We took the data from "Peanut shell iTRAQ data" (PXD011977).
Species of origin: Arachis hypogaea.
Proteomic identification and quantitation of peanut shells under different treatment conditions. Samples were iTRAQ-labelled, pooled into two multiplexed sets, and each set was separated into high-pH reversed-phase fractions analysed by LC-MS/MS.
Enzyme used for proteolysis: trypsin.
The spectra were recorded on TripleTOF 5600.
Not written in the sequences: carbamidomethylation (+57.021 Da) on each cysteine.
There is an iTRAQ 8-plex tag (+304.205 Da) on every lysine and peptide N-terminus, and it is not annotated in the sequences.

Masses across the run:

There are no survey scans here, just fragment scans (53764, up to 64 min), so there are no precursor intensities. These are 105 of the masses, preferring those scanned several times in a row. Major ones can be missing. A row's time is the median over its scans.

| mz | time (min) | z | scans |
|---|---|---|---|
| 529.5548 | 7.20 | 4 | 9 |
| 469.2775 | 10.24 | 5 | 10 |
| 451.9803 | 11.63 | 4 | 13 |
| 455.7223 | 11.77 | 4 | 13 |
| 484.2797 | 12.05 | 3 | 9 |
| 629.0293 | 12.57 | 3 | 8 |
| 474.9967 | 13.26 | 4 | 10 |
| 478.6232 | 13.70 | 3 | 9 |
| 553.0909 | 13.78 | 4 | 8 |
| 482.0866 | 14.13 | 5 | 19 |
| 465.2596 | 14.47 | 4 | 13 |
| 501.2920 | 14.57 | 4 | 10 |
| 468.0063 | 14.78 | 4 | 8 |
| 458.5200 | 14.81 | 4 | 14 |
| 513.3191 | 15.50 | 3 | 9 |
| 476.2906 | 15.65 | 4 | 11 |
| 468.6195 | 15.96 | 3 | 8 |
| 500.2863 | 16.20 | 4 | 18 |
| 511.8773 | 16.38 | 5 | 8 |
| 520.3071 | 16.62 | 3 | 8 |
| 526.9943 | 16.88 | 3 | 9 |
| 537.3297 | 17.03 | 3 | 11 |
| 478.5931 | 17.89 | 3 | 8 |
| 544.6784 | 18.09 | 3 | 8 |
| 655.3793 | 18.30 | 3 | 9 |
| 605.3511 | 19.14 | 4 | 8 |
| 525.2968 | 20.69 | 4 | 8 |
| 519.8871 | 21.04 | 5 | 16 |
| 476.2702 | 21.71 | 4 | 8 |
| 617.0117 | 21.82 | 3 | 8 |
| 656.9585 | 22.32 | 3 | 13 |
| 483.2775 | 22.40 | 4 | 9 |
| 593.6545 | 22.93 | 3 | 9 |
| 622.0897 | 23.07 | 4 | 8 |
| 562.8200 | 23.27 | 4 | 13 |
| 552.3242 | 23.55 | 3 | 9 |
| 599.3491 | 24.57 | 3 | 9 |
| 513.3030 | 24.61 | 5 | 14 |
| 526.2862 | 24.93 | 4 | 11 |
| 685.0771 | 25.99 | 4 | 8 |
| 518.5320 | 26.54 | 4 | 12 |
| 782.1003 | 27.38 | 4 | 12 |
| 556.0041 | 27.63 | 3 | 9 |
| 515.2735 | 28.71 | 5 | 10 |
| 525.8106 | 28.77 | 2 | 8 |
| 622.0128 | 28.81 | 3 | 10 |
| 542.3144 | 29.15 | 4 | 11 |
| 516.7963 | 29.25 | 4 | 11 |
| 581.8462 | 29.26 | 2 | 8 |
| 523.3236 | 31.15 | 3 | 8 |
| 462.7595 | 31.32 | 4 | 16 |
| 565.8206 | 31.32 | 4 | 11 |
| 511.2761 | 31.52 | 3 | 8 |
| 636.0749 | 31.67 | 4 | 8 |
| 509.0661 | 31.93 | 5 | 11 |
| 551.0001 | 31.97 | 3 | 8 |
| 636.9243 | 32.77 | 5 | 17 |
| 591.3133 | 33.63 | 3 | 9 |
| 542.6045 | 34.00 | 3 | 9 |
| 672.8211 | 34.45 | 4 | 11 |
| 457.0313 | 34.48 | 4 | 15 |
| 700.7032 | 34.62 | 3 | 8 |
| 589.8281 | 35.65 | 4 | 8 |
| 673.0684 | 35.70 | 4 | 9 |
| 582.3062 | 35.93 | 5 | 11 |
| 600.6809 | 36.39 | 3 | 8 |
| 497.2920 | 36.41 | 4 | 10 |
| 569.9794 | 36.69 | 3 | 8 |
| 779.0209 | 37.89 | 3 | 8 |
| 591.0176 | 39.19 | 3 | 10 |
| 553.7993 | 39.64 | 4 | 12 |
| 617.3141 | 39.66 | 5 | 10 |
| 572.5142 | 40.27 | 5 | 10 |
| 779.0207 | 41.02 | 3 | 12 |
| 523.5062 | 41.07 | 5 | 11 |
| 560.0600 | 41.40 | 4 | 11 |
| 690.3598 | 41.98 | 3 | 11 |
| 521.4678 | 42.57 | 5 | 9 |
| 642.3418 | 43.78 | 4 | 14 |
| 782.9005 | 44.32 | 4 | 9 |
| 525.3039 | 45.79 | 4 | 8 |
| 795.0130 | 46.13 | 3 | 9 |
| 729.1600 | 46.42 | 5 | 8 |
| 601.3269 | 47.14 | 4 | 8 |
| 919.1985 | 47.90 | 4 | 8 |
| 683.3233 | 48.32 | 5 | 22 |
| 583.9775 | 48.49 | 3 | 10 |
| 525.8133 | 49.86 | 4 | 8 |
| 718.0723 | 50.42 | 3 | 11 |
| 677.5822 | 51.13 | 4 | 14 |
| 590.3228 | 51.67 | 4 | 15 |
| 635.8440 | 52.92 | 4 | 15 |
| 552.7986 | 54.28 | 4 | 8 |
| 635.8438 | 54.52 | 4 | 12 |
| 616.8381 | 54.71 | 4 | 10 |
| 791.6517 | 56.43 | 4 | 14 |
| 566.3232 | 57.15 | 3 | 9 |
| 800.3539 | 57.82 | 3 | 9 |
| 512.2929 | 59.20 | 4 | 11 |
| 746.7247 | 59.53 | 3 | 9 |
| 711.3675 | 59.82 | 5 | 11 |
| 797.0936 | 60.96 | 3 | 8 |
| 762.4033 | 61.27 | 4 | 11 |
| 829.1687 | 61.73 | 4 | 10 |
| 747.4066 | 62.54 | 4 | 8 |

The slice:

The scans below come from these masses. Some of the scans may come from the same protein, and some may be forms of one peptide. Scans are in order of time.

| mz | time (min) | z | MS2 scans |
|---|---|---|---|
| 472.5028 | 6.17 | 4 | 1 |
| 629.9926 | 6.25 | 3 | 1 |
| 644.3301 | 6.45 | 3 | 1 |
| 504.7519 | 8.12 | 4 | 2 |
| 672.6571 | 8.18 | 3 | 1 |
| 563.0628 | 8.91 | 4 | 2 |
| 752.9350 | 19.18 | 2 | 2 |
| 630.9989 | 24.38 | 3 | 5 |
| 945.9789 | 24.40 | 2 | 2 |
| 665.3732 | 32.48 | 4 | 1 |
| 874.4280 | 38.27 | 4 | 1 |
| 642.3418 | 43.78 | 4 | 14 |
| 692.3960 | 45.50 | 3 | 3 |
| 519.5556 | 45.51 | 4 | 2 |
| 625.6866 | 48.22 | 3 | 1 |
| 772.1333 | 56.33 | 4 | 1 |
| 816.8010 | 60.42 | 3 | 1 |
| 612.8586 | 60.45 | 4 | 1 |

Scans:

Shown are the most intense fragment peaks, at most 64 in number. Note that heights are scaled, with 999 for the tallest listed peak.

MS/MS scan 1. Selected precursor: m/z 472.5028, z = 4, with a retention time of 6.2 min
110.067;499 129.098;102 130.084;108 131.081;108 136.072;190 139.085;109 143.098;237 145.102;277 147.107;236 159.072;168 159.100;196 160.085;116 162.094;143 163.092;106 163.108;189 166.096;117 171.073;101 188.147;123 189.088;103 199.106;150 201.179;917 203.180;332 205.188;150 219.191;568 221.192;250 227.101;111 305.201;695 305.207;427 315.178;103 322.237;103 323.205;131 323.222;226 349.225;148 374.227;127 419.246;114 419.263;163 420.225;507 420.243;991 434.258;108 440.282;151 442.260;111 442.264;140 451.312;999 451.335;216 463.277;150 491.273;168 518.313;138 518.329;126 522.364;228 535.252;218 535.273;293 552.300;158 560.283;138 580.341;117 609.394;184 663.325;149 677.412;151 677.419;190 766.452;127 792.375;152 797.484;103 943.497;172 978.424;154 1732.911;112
Best match: DDQENALSTSAK
Certainty: 0.99
Alternative assignments: none in contention
Annotated peaks: b1 (420.243), y3++ (305.201), b2 (535.273), y2 (522.364), y3 (609.394), b4 (792.375), b3 (663.325), y5 (797.484)

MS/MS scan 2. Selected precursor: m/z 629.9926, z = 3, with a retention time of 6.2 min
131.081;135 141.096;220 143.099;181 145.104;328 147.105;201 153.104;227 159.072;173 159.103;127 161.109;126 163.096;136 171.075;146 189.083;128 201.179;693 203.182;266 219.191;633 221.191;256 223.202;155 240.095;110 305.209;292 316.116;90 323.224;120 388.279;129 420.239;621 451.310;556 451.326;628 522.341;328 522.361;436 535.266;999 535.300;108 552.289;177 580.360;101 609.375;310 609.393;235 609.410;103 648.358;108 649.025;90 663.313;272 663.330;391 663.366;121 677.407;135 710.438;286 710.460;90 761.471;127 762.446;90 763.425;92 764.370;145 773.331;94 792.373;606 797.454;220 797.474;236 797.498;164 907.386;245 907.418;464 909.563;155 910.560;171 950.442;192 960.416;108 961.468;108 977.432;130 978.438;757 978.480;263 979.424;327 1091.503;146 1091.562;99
Compared with scan 1, the neutral mass is about 0.97 Da heavier. The peaks in common include that scan's b1, b2, b3, b4, y2, y3 and y5.
Best match: DDQEN(deam)ALSTSAK
Certainty: 0.99
Alternative assignments: none in contention
Annotated peaks: b2 (535.266), b6 (978.438), y1 (451.326), b1 (420.239), b4 (792.373), y2 (522.361), b3 (663.330), y4 (710.438), b5 (907.386), y5 (797.474), y3 (609.393), a6 (950.442), y6 (910.560), b7 (1091.503), b6-H2O (960.416), internal-EN(deam)A (316.116)

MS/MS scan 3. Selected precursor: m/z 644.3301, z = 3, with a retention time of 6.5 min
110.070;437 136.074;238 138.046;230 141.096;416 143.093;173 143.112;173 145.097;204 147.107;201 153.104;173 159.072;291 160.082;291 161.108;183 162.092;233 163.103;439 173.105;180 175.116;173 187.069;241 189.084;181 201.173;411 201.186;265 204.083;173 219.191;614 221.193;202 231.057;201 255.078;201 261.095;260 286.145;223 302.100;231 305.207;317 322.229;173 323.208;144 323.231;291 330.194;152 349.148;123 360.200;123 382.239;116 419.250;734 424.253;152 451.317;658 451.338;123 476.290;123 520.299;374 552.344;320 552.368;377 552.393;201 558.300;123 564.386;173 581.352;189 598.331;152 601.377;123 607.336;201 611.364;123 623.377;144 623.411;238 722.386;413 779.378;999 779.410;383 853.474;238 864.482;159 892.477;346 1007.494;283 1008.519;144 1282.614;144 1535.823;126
Best match: NTSDGIDADDATK
Certainty: 0.99
Alternative assignments: none in contention
Annotated peaks: b5 (779.378), b1 (419.250), y1 (451.317), y2 (552.368), b2 (520.299), b6 (892.477), b7 (1007.494), y3 (623.411), y5 (853.474), internal-DAD (302.100), b3 (607.336)

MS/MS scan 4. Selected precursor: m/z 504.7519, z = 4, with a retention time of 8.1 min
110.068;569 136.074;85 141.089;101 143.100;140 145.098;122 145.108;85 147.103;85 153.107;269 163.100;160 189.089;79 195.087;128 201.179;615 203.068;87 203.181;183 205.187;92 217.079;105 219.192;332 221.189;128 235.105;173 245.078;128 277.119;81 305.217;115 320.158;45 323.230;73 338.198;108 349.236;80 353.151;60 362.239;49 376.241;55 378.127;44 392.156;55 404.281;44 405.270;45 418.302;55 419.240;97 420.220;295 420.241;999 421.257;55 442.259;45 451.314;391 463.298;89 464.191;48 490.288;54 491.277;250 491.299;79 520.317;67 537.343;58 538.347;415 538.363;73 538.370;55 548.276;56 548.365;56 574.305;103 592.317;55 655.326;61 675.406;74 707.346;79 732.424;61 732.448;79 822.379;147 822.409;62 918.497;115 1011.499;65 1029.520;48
Best match: DATDDFEDAGHSK
Certainty: 0.99
Alternative assignments: none in contention
Annotated peaks: b1 (420.241), imm H (110.068), y2 (538.347), y1 (451.314), b2 (491.277), b5 (822.379), y6 (918.497), b3-H2O (574.305), b4 (707.346), y3 (675.406), y9++ (655.326), y4 (732.424), b3 (592.317), y7-H2O (1029.520), internal-DDF (378.127)

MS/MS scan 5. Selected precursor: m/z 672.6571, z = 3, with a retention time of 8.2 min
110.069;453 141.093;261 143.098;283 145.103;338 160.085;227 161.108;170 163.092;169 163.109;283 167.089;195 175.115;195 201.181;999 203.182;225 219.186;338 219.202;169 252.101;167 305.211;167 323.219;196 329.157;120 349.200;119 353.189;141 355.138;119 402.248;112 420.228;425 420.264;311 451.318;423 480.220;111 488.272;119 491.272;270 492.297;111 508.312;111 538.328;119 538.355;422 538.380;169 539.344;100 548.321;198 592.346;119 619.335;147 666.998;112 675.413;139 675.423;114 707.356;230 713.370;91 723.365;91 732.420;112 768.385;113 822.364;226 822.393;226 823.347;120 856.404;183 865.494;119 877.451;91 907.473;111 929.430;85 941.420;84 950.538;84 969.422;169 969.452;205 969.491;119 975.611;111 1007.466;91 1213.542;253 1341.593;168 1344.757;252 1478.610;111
The same neutral mass as scan 4, in a different charge state and at about the same time. Shared peaks include that scan's b2, b4, b5, y1, y2, y3 and y4.
Best match: DATDDFEDAGHSK
Certainty: 0.99
Alternative assignments: none in contention
Annotated peaks: imm H (110.069), y1 (451.318), y2 (538.355), b2 (491.272), b8 (1213.542), b4 (707.356), b5 (822.393), b6 (969.452), b10 (1341.593), intact tag (305.211), y3 (675.413), precursor-NH3+++ (666.998), y4 (732.420), b11 (1478.610)

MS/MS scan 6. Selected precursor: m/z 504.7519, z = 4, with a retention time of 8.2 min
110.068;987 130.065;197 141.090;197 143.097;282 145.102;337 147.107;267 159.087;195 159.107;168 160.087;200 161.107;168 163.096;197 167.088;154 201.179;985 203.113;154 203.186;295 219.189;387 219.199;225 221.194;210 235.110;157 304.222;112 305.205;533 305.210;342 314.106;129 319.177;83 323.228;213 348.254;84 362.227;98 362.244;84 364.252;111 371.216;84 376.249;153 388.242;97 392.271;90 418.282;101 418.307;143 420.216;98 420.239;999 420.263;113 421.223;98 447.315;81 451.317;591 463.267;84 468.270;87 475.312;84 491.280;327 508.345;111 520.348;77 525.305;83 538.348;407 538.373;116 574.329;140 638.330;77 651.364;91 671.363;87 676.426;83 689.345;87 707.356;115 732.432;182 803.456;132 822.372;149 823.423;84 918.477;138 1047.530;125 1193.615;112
The same precursor as scan 4 and at about the same time. The peaks in common include scan 4's b1, b2, b4, b5, y1, y2, y4 and y6.
Best match: DATDDFEDAGHSK
Certainty: 0.99
Alternative assignments: none in contention
Annotated peaks: b1 (420.239), imm H (110.068), y1 (451.317), y2 (538.348), intact tag (305.210), b2 (491.280), y4 (732.432), b5 (822.372), y6 (918.477), y5 (803.456), y7 (1047.530), b4 (707.356), b4-H2O (689.345), y2-H2O (520.348)

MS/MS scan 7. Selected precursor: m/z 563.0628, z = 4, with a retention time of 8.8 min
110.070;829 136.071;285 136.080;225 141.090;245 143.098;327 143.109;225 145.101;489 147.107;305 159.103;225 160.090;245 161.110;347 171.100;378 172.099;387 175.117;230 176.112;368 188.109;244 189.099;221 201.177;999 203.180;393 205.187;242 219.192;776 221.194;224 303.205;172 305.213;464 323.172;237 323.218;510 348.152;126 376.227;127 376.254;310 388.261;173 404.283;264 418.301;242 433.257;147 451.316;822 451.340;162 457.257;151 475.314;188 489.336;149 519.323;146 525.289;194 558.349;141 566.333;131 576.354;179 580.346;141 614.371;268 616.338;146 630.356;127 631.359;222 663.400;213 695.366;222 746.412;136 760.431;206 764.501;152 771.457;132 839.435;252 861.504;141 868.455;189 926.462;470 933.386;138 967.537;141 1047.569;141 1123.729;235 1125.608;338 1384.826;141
Best match: no reliable match

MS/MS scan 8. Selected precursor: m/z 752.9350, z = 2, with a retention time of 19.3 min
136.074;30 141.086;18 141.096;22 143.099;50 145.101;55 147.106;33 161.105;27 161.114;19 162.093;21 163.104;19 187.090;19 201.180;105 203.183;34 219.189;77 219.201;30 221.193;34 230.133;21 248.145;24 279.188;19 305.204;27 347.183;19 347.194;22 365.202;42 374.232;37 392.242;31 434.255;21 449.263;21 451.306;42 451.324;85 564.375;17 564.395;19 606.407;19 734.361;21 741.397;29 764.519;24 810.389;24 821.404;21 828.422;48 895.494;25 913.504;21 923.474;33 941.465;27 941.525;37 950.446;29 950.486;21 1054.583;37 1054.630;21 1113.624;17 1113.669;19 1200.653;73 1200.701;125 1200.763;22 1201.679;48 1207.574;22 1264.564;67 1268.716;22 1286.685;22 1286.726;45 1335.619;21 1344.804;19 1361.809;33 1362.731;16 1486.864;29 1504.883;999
Best match: SGYESLLK
Certainty: 0.90
Alternative assignments: none in contention
Annotated peaks: precursor (1504.883), y1 (451.324), b7 (1054.583), b6-H2O (923.474), b1 (392.242), imm Y (136.074), b6 (941.465), y4 (764.519), b5-H2O (810.389), b2 (449.263), y2 (564.395), y7 (1113.624)

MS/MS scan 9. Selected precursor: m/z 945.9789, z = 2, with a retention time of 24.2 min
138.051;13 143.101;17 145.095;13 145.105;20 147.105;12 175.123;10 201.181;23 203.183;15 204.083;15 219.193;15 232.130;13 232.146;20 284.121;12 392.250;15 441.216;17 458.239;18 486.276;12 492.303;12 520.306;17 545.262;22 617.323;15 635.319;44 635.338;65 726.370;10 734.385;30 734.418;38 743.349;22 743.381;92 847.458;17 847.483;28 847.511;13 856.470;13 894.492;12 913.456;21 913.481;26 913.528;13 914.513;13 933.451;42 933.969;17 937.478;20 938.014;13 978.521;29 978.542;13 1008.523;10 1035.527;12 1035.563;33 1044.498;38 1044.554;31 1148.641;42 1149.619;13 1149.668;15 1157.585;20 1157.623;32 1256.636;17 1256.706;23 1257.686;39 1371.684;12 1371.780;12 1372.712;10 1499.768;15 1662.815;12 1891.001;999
Best match: SQDVIMGLPTSPEGR
Certainty: 0.99
Alternative assignments: none in contention
Annotated peaks: precursor (1891.001), y7 (743.381), b3 (635.338), b8 (1148.641), y10 (1044.498), b4 (734.385), b6 (978.521), b5 (847.483), y9 (913.481), y5 (545.262), precursor-NH3++ (937.478), y11 (1157.585), y4 (458.239), y4-NH3 (441.216), b2 (520.306), b3-H2O (617.323), b1 (392.250), y14 (1499.768), y13 (1371.684), a2 (492.303), b7 (1035.527)

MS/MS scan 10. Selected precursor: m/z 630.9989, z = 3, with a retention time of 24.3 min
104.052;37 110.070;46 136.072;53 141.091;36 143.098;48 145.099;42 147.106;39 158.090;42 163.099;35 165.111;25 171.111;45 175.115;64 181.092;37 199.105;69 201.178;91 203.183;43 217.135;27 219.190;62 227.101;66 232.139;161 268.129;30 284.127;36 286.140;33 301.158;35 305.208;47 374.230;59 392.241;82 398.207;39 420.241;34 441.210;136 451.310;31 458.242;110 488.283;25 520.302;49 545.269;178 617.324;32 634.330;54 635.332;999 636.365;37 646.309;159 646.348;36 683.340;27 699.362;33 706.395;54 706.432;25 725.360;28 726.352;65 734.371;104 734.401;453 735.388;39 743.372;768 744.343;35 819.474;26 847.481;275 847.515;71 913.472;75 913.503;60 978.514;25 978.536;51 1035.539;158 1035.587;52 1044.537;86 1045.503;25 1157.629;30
The same neutral mass as scan 9, in a different charge state and at about the same time. Shared peaks include scan 9's b4, b5, b6, b7, y4, y5, y7 and y9.
Best match: SQDVIMGLPTSPEGR
Certainty: 0.99
Alternative assignments: none in contention
Annotated peaks: b3 (635.332), y7 (743.372), b4 (734.401), b5 (847.481), y5 (545.269), y2 (232.139), y6 (646.309), b7 (1035.539), y4-NH3 (441.210), y4 (458.242), b1 (392.241), y9 (913.472), internal-PE (227.101), y7-NH3 (726.352), b2 (520.302), internal-GL (171.111), y1-NH3 (158.090), imm M (104.052), y3++ (181.092), internal-PTS (286.140), b3-H2O (617.324), internal-PTS-H2O (268.129), y7-H2O (725.360), b6 (978.514)

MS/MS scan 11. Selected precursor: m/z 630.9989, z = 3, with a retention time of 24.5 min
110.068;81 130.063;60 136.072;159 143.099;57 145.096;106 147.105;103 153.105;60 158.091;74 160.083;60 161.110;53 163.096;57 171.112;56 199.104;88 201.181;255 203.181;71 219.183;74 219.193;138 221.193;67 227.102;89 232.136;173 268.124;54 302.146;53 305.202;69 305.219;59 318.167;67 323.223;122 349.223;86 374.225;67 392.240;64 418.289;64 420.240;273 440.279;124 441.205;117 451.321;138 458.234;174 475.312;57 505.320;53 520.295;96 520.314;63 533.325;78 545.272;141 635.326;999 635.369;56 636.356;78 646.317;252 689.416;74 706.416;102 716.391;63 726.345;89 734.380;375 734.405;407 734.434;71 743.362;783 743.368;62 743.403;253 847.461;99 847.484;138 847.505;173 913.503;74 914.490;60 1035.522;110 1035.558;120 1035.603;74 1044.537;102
The same precursor as scan 10 and at about the same time. Recurring here: scan 10's b4, b5, b7, y2, y4, y5, y6 and y7.
Best match: SQDVIMGLPTSPEGR
Certainty: 0.99
Alternative assignments: none in contention
Annotated peaks: b3 (635.326), b4 (734.405), y6 (646.317), y4 (458.234), y2 (232.136), y5 (545.272), b5 (847.484), b7 (1035.558), y4-NH3 (441.205), b2 (520.295), y7-NH3 (726.345), y1-NH3 (158.091), b1 (392.240), b4-H2O (716.391), y7 (743.368)

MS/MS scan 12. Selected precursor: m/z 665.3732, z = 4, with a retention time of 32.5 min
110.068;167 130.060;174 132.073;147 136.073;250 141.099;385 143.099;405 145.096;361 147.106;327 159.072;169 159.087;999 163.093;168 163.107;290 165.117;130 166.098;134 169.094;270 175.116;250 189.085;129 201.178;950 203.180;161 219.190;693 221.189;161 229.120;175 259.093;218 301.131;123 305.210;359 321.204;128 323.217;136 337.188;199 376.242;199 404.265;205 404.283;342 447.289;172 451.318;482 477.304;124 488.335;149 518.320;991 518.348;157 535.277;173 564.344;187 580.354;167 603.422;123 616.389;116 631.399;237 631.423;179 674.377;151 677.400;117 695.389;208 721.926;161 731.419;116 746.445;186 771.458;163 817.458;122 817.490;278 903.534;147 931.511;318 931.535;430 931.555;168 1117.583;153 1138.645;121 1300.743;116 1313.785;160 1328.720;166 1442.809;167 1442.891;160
Best match: VNIN(deam)ANWVESVKDEK
Certainty: 0.95
Alternative assignments: none in contention
Annotated peaks: b2 (518.320), y1 (451.318), intact tag (305.210), b1 (404.283), b6 (931.511), b3 (631.399), y3 (695.389), y4++ (564.344), b4 (746.445), y2 (580.354), y7 (1442.809), y8++ (771.458), y7++ (721.926), y6 (1313.785), b7 (1117.583), a3 (603.422), b5 (817.458)

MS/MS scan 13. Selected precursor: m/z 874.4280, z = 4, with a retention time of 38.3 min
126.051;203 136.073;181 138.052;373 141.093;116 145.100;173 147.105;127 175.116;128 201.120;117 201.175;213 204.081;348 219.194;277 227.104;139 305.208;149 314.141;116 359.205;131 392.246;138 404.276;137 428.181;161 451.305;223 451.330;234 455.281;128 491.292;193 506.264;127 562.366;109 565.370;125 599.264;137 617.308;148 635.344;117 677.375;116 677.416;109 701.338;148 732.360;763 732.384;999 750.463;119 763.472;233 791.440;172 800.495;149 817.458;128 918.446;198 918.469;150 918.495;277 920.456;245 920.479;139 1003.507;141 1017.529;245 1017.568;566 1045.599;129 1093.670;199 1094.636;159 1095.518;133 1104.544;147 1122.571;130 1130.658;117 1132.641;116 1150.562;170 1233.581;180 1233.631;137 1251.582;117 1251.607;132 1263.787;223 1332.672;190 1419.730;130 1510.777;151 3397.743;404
Best match: SVADNETETVSVTVNPESNSIVSVPEFSPR
Certainty: 0.90
Alternative assignments: none in contention
Annotated peaks: y6 (732.360), y9 (1017.529), b6 (920.456), b10-H2O (1332.672), b9-H2O (1233.581), b8 (1150.562), y8 (918.469), y5-H2O (617.308), b7-H2O (1003.507), b1 (392.246), b9 (1251.607), y3 (359.205), y21++ (1122.571), y1 (175.116), y4 (506.264), b4 (677.375)

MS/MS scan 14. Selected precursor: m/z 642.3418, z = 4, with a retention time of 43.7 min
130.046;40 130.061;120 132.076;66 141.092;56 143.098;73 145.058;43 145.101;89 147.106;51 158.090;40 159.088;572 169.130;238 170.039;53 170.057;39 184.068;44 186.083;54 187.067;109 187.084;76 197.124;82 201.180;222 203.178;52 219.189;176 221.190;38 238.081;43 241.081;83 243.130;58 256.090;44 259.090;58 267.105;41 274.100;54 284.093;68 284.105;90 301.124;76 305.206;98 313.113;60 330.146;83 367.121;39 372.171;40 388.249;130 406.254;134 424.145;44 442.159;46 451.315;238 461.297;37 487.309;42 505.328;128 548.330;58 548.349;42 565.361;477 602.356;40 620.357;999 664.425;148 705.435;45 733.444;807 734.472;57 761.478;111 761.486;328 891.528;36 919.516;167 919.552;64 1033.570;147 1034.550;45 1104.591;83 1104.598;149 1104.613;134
Best match: TVDLWNALEEGSGEPVNK
Certainty: 0.99
Alternative assignments: none in contention
Annotated peaks: b3 (620.357), b4 (733.444), y2 (565.361), y4 (761.486), y1 (451.315), b5 (919.516), b7 (1104.598), y3 (664.425), b6 (1033.570), b1 (406.254), b2 (505.328), y2-NH3 (548.330), b2-H2O (487.309), b3-H2O (602.356), a5 (891.528)

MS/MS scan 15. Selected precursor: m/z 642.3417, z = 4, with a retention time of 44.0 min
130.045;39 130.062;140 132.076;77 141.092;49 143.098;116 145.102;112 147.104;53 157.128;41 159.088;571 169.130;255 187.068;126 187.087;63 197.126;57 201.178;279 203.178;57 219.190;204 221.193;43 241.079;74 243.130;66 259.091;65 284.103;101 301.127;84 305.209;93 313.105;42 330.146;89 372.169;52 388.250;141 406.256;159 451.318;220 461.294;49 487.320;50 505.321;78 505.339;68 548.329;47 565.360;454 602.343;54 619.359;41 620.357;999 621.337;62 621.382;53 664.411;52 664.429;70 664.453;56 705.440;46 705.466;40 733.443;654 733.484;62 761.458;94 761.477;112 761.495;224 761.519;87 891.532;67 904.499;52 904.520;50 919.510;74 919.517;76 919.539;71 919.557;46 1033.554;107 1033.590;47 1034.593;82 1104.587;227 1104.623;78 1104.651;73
The same precursor as scan 14 and at about the same time. The peaks in common include that scan's b4, b5, b6, b7, y1, y2, y3 and y4.
Best match: TVDLWNALEEGSGEPVNK
Certainty: 0.99
Alternative assignments: none in contention
Annotated peaks: b3 (620.357), b4 (733.443), y2 (565.360), b7 (1104.587), y1 (451.318), b1 (406.256), y4 (761.477), b6 (1033.554), internal-WN (301.127), y7 (1034.593), b2 (505.321), b5 (919.517), y3 (664.429), internal-EE (259.091), b3-H2O (602.343), b2-H2O (487.320), y2-NH3 (548.329), a4 (705.440)

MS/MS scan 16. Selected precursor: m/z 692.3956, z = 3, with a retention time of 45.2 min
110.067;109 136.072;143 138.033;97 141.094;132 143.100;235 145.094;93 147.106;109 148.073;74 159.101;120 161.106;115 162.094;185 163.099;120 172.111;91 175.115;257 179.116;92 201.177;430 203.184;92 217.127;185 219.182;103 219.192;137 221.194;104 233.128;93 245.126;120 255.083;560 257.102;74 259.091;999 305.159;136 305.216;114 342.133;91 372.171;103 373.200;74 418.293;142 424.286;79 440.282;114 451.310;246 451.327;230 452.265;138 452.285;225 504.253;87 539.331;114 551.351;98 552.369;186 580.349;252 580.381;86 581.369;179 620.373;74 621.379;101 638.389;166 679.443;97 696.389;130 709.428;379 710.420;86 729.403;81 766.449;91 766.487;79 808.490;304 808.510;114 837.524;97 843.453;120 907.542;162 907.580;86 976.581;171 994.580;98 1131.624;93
Best match: FVSAVVSPFASVEK
Certainty: 0.99
Alternative assignments: none in contention
Annotated peaks: b4 (709.428), b5 (808.490), y2 (580.349), y1 (451.310), b1 (452.285), b7-H2O (976.581), b3 (638.389), b6 (907.542), intact tag (305.216), b7 (994.580), b2 (551.351), y3 (679.443), y4 (766.449), y11-H2O++ (710.420), a1 (424.286), b3-H2O (620.373)

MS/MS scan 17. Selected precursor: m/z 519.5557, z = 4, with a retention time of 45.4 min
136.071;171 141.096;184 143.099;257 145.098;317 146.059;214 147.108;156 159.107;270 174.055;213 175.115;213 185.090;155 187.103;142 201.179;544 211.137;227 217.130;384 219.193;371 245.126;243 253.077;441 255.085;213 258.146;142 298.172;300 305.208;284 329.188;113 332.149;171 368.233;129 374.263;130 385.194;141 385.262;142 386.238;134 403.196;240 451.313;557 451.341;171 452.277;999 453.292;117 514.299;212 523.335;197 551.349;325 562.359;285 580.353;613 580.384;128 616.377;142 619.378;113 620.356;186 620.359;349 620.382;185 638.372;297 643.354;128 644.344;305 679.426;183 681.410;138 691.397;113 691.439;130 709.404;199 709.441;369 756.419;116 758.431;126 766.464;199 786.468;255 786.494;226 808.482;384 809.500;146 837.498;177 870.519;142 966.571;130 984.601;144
The same neutral mass as scan 16, in a different charge state and at about the same time. Recurring here: that scan's b1, b2, b5, y1, y2 and y4.
Best match: FVSAVVSPFASVEK
Certainty: 0.99
Alternative assignments: none in contention
Annotated peaks: b1 (452.277), y2 (580.353), y1 (451.313), b5 (808.482), b2 (551.349), b3 (638.372), y2-H2O (562.359), internal-SPFA (403.196), b4 (709.404), y4 (766.464), b3-H2O (620.382), y3 (679.426), y5 (837.498), y6-H2O (966.571), b4-H2O (691.397)

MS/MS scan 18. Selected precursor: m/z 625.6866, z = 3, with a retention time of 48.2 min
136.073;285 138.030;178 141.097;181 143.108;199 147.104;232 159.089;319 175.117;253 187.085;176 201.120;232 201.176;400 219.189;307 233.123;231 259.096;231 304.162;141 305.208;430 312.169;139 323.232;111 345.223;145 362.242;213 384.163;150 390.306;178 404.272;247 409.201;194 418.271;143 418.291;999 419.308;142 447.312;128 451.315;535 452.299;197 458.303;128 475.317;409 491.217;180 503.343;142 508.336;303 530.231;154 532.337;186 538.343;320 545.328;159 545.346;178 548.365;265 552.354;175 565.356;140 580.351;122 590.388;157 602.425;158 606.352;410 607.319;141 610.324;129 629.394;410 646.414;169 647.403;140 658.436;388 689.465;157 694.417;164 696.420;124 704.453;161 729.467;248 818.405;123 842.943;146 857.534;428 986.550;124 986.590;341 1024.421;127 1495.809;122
Best match: IPNPYEQAISIIGR
Certainty: 0.99
Alternative assignments: none in contention
Annotated peaks: b1 (418.291), y8 (857.534), b3 (629.394), y6 (658.436), y1 (175.117), y7 (729.467), a1 (390.306), y5 (545.346), y3 (345.223), y4 (458.303), y9 (986.550)

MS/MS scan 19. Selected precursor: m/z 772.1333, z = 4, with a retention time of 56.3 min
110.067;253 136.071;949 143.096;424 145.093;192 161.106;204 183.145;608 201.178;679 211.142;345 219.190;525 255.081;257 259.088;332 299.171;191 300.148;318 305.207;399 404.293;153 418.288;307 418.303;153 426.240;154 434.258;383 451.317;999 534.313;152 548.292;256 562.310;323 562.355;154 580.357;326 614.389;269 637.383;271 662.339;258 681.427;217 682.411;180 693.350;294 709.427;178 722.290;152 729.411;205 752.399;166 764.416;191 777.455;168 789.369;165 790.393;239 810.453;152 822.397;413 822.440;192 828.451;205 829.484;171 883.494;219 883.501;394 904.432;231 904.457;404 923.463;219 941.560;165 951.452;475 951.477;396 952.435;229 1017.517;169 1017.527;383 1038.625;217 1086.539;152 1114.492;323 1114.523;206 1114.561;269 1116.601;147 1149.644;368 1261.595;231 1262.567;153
Best match: EQMEEYFIGELDTSAPIFTEK
Certainty: 0.99
Alternative assignments: none in contention
Annotated peaks: y1 (451.317), b5 (951.452), b4 (822.397), b1 (434.258), y2 (580.357), b2 (562.310), b6 (1114.492), b3 (693.350), b7 (1261.595), y6 (1038.625), y5 (941.560), y2-H2O (562.355), a2 (534.313), y4-H2O (810.453)

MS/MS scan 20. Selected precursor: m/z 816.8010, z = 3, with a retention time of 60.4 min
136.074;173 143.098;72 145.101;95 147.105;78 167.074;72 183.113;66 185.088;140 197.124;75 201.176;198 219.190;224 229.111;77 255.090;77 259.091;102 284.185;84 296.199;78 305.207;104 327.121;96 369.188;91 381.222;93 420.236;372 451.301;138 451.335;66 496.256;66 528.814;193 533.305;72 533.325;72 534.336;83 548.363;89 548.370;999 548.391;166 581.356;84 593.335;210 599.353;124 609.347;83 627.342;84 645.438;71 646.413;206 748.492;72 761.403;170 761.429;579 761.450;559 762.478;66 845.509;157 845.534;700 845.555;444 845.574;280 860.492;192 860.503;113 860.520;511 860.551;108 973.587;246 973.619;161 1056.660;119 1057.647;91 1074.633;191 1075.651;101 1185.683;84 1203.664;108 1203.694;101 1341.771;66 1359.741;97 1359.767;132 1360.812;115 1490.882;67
Best match: DILDVLTEVGMIPSLPK
Certainty: 0.99
Alternative assignments: none in contention
Annotated peaks: y2 (548.370), y5 (845.534), b4 (761.429), b1 (420.236), b6 (973.587), b3 (646.413), b7 (1074.633), b10 (1359.767), b5 (860.503), b8 (1203.664), b8-H2O (1185.683), b2 (533.325), y4 (748.492), b10-H2O (1341.771)

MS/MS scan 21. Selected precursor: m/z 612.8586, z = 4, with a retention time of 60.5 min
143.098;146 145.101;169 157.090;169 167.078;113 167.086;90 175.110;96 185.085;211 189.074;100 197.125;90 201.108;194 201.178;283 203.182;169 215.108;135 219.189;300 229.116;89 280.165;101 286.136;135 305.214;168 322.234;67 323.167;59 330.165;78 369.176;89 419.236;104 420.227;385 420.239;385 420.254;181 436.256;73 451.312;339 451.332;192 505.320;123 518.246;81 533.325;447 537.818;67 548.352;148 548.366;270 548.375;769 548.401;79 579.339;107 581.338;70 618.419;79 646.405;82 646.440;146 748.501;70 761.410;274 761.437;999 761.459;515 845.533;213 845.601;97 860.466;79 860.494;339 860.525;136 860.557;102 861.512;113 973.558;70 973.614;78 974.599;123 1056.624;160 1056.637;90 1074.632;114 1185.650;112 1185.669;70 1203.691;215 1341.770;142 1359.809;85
The same neutral mass as scan 20, in a different charge state and at about the same time. Recurring here: scan 20's b3, b4, b5, b7, b8, y2, y4 and y5.
Best match: DILDVLTEVGMIPSLPK
Certainty: 0.99
Alternative assignments: none in contention
Annotated peaks: b4 (761.437), y2 (548.375), b2 (533.325), b1 (420.239), y1 (451.312), b5 (860.494), b8 (1203.691), y5 (845.533), intact tag (305.214), b7-H2O (1056.624), b10-H2O (1341.770), a2 (505.320), b7 (1074.632), b3 (646.405), a3 (618.419), internal-TEV (330.165), y4 (748.501), b8-H2O (1185.669)

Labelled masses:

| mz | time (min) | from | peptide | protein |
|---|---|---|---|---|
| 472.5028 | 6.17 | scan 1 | DDQENALSTSAK | SLH domain-containing protein (A0A444YXI4) |
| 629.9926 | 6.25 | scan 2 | DDQEN(deam)ALSTSAK | SLH domain-containing protein (A0A444YXI4) |
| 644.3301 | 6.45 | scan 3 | NTSDGIDADDATK | SLH domain-containing protein (A0A444YXI4) |
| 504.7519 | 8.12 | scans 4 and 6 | DATDDFEDAGHSK | Cytochrome b5 heme-binding domain-containing protein (A0A445D573) |
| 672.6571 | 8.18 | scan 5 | DATDDFEDAGHSK | Cytochrome b5 heme-binding domain-containing protein (A0A445D573) |
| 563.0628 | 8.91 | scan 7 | unlabelled | - |
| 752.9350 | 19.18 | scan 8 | SGYESLLK | Aminopeptidase (A0A445C8Y0) |
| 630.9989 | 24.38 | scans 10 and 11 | SQDVIMGLPTSPEGR | Aminopeptidase (A0A445C8Y0) |
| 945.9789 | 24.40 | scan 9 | SQDVIMGLPTSPEGR | Aminopeptidase (A0A445C8Y0) |
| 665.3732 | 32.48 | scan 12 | VNIN(deam)ANWVESVKDEK | Aminopeptidase (A0A445C8Y0) |
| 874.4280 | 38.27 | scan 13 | SVADNETETVSVTVNPESNSIVSVPEFSPR | SLH domain-containing protein (A0A444YXI4) |
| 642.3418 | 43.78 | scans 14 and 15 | TVDLWNALEEGSGEPVNK | Aminopeptidase (A0A445C8Y0) |
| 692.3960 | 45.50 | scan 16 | FVSAVVSPFASVEK | Aminopeptidase (A0A445C8Y0) |
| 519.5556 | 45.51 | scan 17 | FVSAVVSPFASVEK | Aminopeptidase (A0A445C8Y0) |
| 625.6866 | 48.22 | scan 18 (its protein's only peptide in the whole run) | IPNPYEQAISIIGR | RING-type domain-containing protein (A0A445DSS2) (rests on one peptide) |
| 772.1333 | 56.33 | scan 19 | EQMEEYFIGELDTSAPIFTEK | Cytochrome b5 heme-binding domain-containing protein (A0A445D573) |
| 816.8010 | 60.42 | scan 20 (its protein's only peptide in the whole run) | DILDVLTEVGMIPSLPK | DNA-directed RNA polymerase subunit beta (A0A444XZA3) (rests on one peptide) |
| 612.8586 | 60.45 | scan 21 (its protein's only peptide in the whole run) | DILDVLTEVGMIPSLPK | DNA-directed RNA polymerase subunit beta (A0A444XZA3) (rests on one peptide) |

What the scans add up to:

- Scans 1, 2, 3 and 13: 3 peptides of SLH domain-containing protein (Ahy_B05g073956, A0A444YXI4). These scans cover residues 202-214 and 320-361 of its 950 residues.
- Scans 4, 5, 6 and 19: 2 peptides of Cytochrome b5 heme-binding domain-containing protein (Ahy_A05g024113, A0A445D573). These scans cover residues 54-66 and 70-90 of its 125 residues.
- Scans 8, 9, 10, 11, 12, 14, 15, 16 and 17: 5 peptides of Aminopeptidase (Ahy_A07g033251, A0A445C8Y0). These scans cover residues 454-471, 744-751, 792-806, 833-846 and 874-888 of its 902 residues.